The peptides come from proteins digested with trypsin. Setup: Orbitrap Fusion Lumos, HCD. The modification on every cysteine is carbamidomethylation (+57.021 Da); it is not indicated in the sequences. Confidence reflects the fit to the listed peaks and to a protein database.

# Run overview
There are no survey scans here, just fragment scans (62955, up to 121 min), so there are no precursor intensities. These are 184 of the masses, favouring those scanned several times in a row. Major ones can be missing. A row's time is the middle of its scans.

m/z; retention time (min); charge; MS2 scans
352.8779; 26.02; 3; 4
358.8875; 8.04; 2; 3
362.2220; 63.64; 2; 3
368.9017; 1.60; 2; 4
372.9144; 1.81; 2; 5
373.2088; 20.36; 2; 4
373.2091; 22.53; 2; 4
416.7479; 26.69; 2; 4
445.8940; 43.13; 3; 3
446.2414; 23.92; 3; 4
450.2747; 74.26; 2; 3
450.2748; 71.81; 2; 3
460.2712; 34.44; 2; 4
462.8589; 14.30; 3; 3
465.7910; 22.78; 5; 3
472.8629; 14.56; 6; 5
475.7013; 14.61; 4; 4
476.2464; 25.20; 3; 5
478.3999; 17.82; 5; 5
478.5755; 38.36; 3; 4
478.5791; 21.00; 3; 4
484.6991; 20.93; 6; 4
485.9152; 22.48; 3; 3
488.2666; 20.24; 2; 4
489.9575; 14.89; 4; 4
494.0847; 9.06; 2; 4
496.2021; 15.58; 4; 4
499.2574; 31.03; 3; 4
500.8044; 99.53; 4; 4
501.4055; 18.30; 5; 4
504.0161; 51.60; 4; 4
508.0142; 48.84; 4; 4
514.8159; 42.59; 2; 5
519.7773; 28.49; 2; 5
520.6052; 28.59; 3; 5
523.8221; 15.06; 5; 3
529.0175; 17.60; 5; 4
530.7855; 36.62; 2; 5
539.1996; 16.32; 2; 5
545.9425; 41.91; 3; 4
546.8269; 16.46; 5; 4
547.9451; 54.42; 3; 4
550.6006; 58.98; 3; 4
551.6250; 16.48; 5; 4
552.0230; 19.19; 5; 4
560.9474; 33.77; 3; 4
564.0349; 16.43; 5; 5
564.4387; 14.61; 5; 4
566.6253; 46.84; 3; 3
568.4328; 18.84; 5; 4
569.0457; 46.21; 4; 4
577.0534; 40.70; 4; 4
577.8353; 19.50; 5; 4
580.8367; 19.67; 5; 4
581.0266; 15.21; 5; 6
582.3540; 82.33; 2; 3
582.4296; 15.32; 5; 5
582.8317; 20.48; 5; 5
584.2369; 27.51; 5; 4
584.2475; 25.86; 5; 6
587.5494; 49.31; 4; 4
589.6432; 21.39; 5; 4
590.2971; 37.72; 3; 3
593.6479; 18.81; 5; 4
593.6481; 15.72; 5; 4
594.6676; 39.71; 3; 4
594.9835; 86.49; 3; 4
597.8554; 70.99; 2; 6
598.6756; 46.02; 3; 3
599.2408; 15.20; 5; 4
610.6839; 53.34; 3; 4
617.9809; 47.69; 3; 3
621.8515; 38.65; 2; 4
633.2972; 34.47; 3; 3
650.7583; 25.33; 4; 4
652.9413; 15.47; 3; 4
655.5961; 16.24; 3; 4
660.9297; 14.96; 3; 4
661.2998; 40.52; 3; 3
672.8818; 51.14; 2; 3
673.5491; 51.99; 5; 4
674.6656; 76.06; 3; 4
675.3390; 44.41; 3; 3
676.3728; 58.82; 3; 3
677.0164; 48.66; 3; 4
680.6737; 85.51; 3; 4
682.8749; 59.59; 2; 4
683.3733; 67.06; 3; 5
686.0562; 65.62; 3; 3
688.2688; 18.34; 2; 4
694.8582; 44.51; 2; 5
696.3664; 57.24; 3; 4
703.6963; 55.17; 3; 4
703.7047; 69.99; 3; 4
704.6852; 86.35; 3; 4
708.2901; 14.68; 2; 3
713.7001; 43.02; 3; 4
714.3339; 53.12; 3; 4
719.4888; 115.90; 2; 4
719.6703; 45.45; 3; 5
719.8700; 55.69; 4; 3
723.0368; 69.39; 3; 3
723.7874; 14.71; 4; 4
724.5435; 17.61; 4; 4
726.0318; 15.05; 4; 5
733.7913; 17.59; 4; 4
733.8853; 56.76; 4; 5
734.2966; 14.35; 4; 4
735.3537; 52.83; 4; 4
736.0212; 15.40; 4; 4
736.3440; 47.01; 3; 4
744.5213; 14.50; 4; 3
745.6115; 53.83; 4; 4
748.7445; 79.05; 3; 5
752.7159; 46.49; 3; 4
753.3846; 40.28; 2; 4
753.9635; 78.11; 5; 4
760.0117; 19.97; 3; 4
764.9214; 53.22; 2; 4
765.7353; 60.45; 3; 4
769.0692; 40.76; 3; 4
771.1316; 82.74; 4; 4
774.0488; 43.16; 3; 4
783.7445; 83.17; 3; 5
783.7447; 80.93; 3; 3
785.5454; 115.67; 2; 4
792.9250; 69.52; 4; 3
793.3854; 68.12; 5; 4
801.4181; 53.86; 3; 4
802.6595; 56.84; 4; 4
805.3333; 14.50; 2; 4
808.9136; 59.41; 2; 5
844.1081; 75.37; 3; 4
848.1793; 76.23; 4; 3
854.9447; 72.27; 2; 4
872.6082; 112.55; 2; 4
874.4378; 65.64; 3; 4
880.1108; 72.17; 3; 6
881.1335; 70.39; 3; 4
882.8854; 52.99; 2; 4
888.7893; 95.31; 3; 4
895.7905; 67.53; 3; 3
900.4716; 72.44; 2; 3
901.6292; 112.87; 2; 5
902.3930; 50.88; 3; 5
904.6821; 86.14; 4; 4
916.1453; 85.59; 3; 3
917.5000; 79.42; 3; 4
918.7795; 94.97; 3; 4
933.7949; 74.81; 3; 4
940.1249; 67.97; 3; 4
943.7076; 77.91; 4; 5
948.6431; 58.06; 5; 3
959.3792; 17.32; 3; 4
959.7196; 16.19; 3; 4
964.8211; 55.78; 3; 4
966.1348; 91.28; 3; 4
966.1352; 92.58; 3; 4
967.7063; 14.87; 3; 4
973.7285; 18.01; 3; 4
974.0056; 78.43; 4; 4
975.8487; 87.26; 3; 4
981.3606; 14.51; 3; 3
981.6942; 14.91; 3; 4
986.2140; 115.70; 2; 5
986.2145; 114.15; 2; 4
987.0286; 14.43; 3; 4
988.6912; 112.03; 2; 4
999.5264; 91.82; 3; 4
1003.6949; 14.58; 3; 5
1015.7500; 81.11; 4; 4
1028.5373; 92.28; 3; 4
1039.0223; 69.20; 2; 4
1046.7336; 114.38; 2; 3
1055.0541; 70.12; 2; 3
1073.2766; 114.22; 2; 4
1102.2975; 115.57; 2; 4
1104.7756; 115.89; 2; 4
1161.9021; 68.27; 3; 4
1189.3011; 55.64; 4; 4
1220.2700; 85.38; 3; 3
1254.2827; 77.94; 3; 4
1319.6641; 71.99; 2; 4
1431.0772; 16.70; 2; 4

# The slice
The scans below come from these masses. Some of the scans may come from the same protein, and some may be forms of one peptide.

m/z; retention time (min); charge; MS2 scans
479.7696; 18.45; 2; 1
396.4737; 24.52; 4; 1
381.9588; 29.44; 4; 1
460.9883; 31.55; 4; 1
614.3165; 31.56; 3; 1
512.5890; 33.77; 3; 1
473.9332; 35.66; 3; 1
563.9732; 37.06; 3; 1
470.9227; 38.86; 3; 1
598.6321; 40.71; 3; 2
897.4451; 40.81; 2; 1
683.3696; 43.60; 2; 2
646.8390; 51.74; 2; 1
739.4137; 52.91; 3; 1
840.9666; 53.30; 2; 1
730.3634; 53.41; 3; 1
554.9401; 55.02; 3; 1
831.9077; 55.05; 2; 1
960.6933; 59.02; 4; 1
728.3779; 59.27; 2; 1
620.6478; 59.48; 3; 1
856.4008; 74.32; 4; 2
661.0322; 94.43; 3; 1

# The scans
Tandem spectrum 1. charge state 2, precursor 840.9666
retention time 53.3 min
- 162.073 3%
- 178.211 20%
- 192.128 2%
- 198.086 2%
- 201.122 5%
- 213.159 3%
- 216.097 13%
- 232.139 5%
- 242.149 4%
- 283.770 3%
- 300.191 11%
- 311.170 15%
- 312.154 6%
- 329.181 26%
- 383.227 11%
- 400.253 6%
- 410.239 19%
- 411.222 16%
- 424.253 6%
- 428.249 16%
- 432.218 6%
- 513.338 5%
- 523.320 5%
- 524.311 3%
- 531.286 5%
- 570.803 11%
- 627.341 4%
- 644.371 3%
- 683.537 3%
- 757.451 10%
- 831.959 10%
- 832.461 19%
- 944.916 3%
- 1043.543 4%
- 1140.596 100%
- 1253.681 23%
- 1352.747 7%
Best match: QSLVLPNGDILVAEGR
Confidence: 0.99
Also possible: nothing close
Assignments:
ion	m/z
b2-18	198.086
internal SL	201.122
internal LV	213.159
b2	216.097
y2	232.139
internal SLV	300.191
b3-18	311.170
b3-17	312.154
b3	329.181
a4	400.253
b4-18	410.239
b4-17	411.222
internal VLPN	424.253
b4	428.249
y4	432.218
b5-18	523.320
y5	531.286
y11^2	570.803
y12^2	627.341
y6	644.371
y7	757.451
precursor-18^2	831.959
precursor-18^2 isotope	832.461
y10	1043.543
y11	1140.596
y12	1253.681
y13	1352.747

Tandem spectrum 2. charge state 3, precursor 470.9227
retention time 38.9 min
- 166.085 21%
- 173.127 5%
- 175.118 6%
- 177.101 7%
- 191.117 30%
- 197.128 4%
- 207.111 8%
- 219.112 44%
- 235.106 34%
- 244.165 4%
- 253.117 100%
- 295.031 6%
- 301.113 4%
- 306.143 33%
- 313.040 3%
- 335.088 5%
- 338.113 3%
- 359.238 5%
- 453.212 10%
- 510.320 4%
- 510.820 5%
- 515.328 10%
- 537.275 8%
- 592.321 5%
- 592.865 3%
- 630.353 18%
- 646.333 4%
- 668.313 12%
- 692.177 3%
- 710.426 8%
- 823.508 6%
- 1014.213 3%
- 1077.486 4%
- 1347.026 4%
Best match: SHVVNMLDGVALR
Confidence: 0.90
Also possible: nothing close
Assignments:
ion	m/z
y1	175.118
y3	359.238
y5	515.328
b5	537.275
y6	630.353
b6	668.313

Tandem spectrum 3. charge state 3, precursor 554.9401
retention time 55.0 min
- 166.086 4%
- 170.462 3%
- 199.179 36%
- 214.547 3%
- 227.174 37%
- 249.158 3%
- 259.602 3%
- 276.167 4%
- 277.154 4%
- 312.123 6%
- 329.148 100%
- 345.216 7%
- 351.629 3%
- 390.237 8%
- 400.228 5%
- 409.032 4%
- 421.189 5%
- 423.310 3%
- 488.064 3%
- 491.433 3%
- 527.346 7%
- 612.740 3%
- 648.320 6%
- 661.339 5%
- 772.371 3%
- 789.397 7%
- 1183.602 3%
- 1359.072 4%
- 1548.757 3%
Best match: CLFINPEQFNPAGR
Confidence: 0.90
Also possible: nothing close
Assignments:
ion	m/z
y4	400.228
b3	421.189
b5	648.320
y6	661.339
y7-17	772.371
y7	789.397

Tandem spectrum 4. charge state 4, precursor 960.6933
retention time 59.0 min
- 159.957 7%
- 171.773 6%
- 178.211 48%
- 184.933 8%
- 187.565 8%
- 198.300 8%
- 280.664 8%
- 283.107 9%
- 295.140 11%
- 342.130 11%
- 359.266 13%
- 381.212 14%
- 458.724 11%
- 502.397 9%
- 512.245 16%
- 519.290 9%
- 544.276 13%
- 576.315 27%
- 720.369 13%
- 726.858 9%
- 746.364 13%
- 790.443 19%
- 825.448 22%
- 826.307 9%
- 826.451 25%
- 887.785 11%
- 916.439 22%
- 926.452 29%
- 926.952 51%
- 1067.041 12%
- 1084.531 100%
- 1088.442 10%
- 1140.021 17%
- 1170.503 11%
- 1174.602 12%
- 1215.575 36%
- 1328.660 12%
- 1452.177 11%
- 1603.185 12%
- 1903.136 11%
Best match: SKPEDQGAGDQGLMFGYASNETEVLMPAPICFSHR
Confidence: 0.60
Also possible: nothing close
Assignments:
ion	m/z
internal PED	342.130
y7^2	458.724
y7	916.439
y9	1084.531
y20^2	1140.021
b12	1170.503
y10	1215.575
y11	1328.660

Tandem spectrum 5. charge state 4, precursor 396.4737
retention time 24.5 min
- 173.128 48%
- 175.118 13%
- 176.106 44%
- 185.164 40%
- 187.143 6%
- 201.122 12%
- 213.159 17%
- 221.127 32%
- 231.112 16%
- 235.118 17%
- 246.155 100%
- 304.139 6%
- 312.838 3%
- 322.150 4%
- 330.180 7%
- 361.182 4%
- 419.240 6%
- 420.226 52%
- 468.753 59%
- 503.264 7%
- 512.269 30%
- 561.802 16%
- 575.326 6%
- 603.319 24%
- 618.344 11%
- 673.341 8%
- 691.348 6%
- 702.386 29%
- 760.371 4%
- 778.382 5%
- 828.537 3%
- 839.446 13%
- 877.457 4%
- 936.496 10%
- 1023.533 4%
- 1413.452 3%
Best match: FTVLVSPHVNKDAR
Confidence: 0.99
Also possible: nothing close
Assignments:
ion	m/z
internal TV-28	173.128
y1	175.118
internal VL-28	185.164
internal TV	201.122
internal VL	213.159
a2	221.127
b2-18	231.112
internal PH	235.118
y2	246.155
internal SPH-18	304.139
y8^3	312.838
internal SPH	322.150
b3-18	330.180
y3	361.182
y7^2	420.226
y8^2	468.753
y9-18^2	503.264
y9^2	512.269
y10^2	561.802
y5	603.319
y11^2	618.344
internal PHVNKD	691.348
y6	702.386
y7	839.446
y8	936.496
y9	1023.533

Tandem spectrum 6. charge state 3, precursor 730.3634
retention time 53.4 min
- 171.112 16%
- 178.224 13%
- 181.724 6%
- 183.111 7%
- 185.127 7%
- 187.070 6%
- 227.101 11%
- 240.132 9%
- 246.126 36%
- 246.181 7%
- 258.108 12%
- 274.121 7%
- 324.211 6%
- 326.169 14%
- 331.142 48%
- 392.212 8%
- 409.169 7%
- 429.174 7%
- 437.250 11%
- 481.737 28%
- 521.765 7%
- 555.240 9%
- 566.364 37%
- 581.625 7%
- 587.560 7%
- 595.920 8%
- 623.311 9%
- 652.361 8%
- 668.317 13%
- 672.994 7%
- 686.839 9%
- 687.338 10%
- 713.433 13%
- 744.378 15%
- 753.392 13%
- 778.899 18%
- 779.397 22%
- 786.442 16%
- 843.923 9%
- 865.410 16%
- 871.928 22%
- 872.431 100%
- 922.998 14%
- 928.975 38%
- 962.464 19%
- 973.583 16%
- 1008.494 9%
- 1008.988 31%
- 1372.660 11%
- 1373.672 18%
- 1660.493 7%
Best match: no reliable match

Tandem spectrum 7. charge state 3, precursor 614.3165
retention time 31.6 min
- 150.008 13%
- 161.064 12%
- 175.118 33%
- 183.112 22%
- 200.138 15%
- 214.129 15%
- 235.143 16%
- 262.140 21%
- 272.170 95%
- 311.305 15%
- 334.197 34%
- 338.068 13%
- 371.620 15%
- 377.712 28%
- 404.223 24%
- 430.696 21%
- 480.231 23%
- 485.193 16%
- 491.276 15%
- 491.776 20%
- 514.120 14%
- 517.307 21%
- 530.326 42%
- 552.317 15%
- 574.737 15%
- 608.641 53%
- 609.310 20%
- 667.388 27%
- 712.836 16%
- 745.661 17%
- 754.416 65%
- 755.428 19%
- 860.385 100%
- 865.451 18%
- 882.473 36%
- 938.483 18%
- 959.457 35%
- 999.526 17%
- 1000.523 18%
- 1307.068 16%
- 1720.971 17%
Best match: not identified

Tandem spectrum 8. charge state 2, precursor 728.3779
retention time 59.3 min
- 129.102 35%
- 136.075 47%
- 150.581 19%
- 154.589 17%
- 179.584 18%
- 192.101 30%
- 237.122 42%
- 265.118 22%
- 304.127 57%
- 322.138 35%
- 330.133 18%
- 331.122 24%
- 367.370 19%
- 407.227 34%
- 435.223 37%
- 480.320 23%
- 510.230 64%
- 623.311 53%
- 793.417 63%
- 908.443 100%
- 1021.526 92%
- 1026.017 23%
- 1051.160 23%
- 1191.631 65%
Best match: YTGLIDGLVAYDR
Confidence: 0.99
Also possible: nothing close
Assignments:
ion	m/z
imm Y	136.075
a2	237.122
b2	265.118
b3-18	304.127
b3	322.138
a4	407.227
b4	435.223
y5	623.311
y7	793.417
y8	908.443
y9	1021.526
y11	1191.631

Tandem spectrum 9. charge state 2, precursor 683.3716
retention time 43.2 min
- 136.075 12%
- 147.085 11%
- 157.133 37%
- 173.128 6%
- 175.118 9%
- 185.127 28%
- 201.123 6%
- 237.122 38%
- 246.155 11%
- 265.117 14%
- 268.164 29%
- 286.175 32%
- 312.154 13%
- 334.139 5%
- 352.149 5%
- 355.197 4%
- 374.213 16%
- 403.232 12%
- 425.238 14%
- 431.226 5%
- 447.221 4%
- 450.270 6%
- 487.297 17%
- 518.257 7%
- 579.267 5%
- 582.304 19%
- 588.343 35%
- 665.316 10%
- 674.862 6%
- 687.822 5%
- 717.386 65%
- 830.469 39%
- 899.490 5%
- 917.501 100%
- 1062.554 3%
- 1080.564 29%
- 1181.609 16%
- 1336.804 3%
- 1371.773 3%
Best match: ALTYSLETLQAR
Confidence: 0.99
Also possible: nothing close
Assignments:
ion	m/z
imm Y	136.075
a2	157.133
internal SL-28	173.128
y1	175.118
b2	185.127
internal SL	201.123
internal TY-28	237.122
y2	246.155
internal TY	265.117
b3-18	268.164
b3	286.175
internal TYS-18	334.139
internal TYS	352.149
y3	374.213
b4-18	431.226
y4	487.297
b5-18	518.257
y10-18^2	582.304
y5	588.343
precursor-17^2	674.862
y6	717.386
y7	830.469
y8-18	899.490
y8	917.501
y9-18	1062.554
y9	1080.564
y10	1181.609

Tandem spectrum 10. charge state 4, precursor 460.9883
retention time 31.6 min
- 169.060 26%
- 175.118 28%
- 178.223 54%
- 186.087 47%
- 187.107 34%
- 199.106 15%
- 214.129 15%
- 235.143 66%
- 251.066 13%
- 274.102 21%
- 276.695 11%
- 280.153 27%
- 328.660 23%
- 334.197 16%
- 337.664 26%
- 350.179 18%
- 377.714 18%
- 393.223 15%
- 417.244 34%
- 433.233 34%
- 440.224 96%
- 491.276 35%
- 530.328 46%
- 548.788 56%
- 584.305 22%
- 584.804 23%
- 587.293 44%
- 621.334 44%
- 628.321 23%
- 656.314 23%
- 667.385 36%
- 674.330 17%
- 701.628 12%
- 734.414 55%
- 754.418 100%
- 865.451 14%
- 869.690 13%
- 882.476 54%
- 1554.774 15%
Best match: no confident match

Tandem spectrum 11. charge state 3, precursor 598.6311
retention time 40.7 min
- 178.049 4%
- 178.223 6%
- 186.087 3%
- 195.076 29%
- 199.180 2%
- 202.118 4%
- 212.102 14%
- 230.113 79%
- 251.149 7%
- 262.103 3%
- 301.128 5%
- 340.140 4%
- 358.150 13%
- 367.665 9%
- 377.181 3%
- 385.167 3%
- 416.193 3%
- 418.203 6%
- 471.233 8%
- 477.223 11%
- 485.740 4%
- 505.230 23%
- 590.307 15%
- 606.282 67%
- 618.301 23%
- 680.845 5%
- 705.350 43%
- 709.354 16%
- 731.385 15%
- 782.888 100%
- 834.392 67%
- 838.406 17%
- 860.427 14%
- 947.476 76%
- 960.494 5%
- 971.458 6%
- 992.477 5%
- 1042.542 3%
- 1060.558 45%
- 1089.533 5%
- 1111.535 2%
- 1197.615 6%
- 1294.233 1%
Best match: TQFGYHLLEVTSRQD
Confidence: 0.99
Also possible: nothing close
Assignments:
ion	m/z
a2	202.118
b2-18	212.102
b2	230.113
internal HL	251.149
y2	262.103
internal YH	301.128
internal GYH	358.150
b6^2	367.665
b3	377.181
b4-18	416.193
y3	418.203
internal GYHL	471.233
y4	505.230
y10-18^2	590.307
y5	606.282
y11^2	680.845
y6	705.350
y12^2	709.354
y13^2	782.888
y7	834.392
y14-17^2	838.406
y8	947.476
b8	960.494
y9-18	1042.542
y9	1060.558
b9	1089.533
y10	1197.615

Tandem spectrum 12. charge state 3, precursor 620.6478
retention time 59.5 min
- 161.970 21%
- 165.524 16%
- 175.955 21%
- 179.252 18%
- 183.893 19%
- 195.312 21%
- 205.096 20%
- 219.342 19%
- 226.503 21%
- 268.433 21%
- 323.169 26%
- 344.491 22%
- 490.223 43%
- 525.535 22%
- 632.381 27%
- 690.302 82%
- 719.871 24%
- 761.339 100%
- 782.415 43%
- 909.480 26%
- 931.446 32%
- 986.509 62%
Best match: APPQLFQFGLAAEDEAR
Confidence: 0.90
Also possible: nothing close
Assignments:
ion	m/z
internal FG	205.096
internal PPQ	323.169
y4	490.223
y6	690.302
y7	761.339
b7	782.415
y9	931.446
b9	986.509

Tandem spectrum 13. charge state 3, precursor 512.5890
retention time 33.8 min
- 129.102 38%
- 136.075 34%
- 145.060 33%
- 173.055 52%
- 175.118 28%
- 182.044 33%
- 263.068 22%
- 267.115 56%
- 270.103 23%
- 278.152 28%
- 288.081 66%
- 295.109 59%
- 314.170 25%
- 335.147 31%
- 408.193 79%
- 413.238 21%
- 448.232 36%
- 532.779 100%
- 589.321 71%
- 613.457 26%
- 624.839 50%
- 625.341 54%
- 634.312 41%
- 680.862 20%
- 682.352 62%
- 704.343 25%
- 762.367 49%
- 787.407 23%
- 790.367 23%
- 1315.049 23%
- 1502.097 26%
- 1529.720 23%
Best match: DGDAIVRPYEAAMK
Confidence: 0.90
Also possible: nothing close
Assignments:
ion	m/z
y1-18	129.102
imm Y	136.075
a2	145.060
b2	173.055
y2	278.152
b3	288.081
y9^2	532.779
y10^2	589.321
y11^2	624.839
y11^2 isotope	625.341
y12^2	682.352

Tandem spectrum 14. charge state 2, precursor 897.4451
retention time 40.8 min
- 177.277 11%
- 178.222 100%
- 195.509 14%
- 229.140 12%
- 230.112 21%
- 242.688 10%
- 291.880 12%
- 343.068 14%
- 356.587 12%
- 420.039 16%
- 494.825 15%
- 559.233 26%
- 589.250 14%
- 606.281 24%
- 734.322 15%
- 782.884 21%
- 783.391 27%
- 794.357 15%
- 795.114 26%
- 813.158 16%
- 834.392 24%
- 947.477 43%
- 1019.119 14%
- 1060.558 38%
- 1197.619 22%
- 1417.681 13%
Same neutral mass as scan 11, in a different charge state and at about the same time. Shared peaks include scan 11's b2, y5, y7, y8, y9, y10 and y13^2.
Best match: TQFGYHLLEVTSRQD
Confidence: 0.99
Also possible: nothing close
Assignments:
ion	m/z
b2	230.112
y5-17	589.250
y5	606.281
b6	734.322
y13^2	782.884
y13^2 isotope	783.391
y7	834.392
y8	947.477
y9	1060.558
y10	1197.619

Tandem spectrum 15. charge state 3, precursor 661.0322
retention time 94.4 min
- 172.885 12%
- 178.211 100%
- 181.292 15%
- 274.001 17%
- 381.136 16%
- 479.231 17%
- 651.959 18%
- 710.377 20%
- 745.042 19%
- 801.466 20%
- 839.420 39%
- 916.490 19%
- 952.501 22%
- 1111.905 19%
Best match: DIRDPIELLDEIEAVLK
Confidence: 0.90
Also possible: nothing close
Assignments:
ion	m/z
b6	710.377
y7	801.466
b7	839.420
y8	916.490
b8	952.501

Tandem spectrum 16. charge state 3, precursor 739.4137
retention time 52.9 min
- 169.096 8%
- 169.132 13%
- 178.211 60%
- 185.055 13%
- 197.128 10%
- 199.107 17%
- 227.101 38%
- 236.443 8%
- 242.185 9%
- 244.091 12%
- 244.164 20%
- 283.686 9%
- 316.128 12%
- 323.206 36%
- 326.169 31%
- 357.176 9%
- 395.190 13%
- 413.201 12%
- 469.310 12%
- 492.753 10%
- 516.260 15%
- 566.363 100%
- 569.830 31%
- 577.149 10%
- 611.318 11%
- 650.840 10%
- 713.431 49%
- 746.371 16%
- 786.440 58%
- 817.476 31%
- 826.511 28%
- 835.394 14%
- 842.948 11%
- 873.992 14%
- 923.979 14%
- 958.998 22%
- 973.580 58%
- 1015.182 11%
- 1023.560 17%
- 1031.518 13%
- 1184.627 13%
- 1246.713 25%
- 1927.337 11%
Best match: AVEGLFNVKVENVSTVNVLGK
Confidence: 0.75
Also possible: nothing close
Assignments:
ion	m/z
b4	357.176
b12^2	650.840
y8	817.476
y16^2	873.992
y19^2	1023.560

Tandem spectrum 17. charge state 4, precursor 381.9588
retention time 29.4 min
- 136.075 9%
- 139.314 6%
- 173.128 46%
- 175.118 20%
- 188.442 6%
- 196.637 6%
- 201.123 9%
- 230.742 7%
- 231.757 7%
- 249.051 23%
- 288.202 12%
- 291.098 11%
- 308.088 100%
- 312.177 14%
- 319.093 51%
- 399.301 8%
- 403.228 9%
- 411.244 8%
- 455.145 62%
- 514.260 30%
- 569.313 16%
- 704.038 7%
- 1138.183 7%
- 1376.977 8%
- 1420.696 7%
Best match: SLLRDEIEGTVHR
Confidence: 0.90
Also possible: nothing close
Assignments:
ion	m/z
a2	173.128
y1	175.118
b2	201.123
y2	312.177
y3	411.244
internal LRDE	514.260
y5	569.313

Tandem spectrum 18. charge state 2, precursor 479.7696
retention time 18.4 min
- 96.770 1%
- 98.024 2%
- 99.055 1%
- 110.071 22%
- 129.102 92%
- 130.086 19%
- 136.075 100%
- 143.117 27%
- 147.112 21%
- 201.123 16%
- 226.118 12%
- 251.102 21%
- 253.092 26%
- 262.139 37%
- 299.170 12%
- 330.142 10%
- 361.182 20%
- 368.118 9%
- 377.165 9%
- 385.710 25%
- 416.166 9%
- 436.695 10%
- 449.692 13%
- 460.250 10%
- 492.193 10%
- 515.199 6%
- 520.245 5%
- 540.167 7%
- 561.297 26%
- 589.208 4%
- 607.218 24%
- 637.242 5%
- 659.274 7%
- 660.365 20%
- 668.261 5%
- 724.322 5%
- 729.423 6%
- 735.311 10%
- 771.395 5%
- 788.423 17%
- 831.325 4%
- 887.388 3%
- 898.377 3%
Best match: AVQVTVGER
Confidence: 0.99
Also possible: nothing close
Assignments:
ion	m/z
a2	143.117
b3	299.170
y3	361.182
y7-18^2	385.710
y4	460.250
y5	561.297
y6	660.365
y7-17	771.395
y7	788.423

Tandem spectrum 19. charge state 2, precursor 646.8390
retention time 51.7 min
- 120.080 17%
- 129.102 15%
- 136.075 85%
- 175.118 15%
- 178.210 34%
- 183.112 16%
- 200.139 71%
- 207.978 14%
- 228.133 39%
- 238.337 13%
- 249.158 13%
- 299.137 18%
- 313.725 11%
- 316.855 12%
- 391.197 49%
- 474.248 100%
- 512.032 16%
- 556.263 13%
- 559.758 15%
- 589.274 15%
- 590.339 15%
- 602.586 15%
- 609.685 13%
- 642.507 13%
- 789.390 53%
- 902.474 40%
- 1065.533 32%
Best match: NLYLSLDPAMR
Confidence: 0.99
Also possible: nothing close
Assignments:
ion	m/z
imm Y	136.075
y1	175.118
a2	200.139
b2	228.133
b3	391.197
y4	474.248
y5	589.274
y7	789.390
y8	902.474
y9	1065.533

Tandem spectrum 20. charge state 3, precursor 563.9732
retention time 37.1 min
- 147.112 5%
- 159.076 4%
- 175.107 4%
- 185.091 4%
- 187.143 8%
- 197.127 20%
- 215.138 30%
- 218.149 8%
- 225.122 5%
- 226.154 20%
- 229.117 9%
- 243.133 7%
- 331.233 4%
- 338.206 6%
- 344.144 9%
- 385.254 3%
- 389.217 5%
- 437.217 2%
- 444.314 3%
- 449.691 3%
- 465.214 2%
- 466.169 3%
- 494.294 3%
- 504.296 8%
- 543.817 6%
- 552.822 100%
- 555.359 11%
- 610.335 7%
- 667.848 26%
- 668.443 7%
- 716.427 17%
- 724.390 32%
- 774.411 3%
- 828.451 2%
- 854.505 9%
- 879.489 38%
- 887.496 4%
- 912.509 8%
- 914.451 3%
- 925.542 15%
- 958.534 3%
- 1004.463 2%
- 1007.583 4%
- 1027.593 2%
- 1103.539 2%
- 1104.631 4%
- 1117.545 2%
Best match: EILDDPKYGSQILAK
Confidence: 0.99
Also possible: nothing close
Assignments:
ion	m/z
y1	147.112
a2	215.138
y2	218.149
b2-18	225.122
internal PK	226.154
internal LD	229.117
b2	243.133
y3	331.233
b3-18	338.206
internal LDD	344.144
internal PKY	389.217
y4	444.314
y9^2	504.296
y10-18^2	543.817
y10^2	552.822
y11^2	610.335
y12^2	667.848
y7	716.427
y13^2	724.390
y8	879.489
y9	1007.583
y10	1104.631
Likely interfering peptide: TTAGEIGILPR, charge 2, m/z 564.32; its peaks: y3 385.254, y5 555.359, y6 668.443, y8 854.505, y9 925.542

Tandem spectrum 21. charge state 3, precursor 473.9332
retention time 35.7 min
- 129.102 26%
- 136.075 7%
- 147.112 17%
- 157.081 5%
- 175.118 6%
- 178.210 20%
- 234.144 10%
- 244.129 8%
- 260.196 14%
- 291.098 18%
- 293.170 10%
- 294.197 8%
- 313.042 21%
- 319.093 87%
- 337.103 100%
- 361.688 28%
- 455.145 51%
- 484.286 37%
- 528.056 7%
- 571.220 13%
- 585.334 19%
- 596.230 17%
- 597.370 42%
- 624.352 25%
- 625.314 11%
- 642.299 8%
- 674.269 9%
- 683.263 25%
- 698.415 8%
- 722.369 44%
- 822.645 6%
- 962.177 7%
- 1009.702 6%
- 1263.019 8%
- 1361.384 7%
Best match: VRVELTPYDLSK
Confidence: 0.99
Also possible: nothing close
Assignments:
ion	m/z
y1-18	129.102
imm Y	136.075
y1	147.112
y2	234.144
y6^2	361.688
b4	484.286
b5	597.370
y5	625.314
b6	698.415
y6	722.369

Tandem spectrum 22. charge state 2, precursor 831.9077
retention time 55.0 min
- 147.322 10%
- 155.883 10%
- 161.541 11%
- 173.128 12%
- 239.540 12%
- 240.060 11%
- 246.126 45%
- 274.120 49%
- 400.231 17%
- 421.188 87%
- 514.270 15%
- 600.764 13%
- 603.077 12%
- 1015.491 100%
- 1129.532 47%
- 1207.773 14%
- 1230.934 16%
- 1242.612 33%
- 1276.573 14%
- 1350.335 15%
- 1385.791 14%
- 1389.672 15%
Best match: CLFINPEQFNPAGR
Confidence: 0.90
Also possible: nothing close
Assignments:
ion	m/z
a2	246.126
b2	274.120
y4	400.231
b3	421.188
y5	514.270
y9	1015.491
y10	1129.532
y11	1242.612
y12	1389.672

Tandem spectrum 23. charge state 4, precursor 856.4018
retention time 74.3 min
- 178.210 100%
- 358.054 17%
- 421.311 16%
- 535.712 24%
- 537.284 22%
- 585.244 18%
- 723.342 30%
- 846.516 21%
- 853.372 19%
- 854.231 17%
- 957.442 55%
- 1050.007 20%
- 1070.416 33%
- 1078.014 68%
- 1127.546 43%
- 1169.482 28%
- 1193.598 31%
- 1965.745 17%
Best match: DAHPMAVMCGVVGALSAFYHDSLDINNPQHR
Confidence: 0.90
Also possible: nothing close
Assignments:
ion	m/z
b10^2	535.712
y4	537.284
b11^2	585.244
y12^2	723.342
b8	853.372
y16^2	957.442
b10	1070.416
y19^2	1078.014
y20^2	1127.546
b11	1169.482
y10	1193.598

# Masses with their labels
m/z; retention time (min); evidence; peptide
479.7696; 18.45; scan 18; AVQVTVGER
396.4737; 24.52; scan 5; FTVLVSPHVNKDAR
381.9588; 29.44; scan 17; SLLRDEIEGTVHR
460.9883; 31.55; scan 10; unassigned
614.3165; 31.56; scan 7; unassigned
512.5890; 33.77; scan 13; DGDAIVRPYEAAMK
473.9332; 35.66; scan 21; VRVELTPYDLSK
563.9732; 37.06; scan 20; EILDDPKYGSQILAK
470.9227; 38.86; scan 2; SHVVNMLDGVALR
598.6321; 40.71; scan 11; TQFGYHLLEVTSRQD
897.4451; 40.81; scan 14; TQFGYHLLEVTSRQD
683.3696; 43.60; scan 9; ALTYSLETLQAR
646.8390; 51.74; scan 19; NLYLSLDPAMR
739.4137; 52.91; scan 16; AVEGLFNVKVENVSTVNVLGK (uncertain)
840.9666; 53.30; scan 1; QSLVLPNGDILVAEGR
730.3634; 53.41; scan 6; unassigned
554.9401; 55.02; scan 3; CLFINPEQFNPAGR
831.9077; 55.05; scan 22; CLFINPEQFNPAGR
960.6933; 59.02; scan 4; SKPEDQGAGDQGLMFGYASNETEVLMPAPICFSHR (uncertain)
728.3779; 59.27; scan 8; YTGLIDGLVAYDR
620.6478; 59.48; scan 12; APPQLFQFGLAAEDEAR
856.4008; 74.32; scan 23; DAHPMAVMCGVVGALSAFYHDSLDINNPQHR
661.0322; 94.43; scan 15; DIRDPIELLDEIEAVLK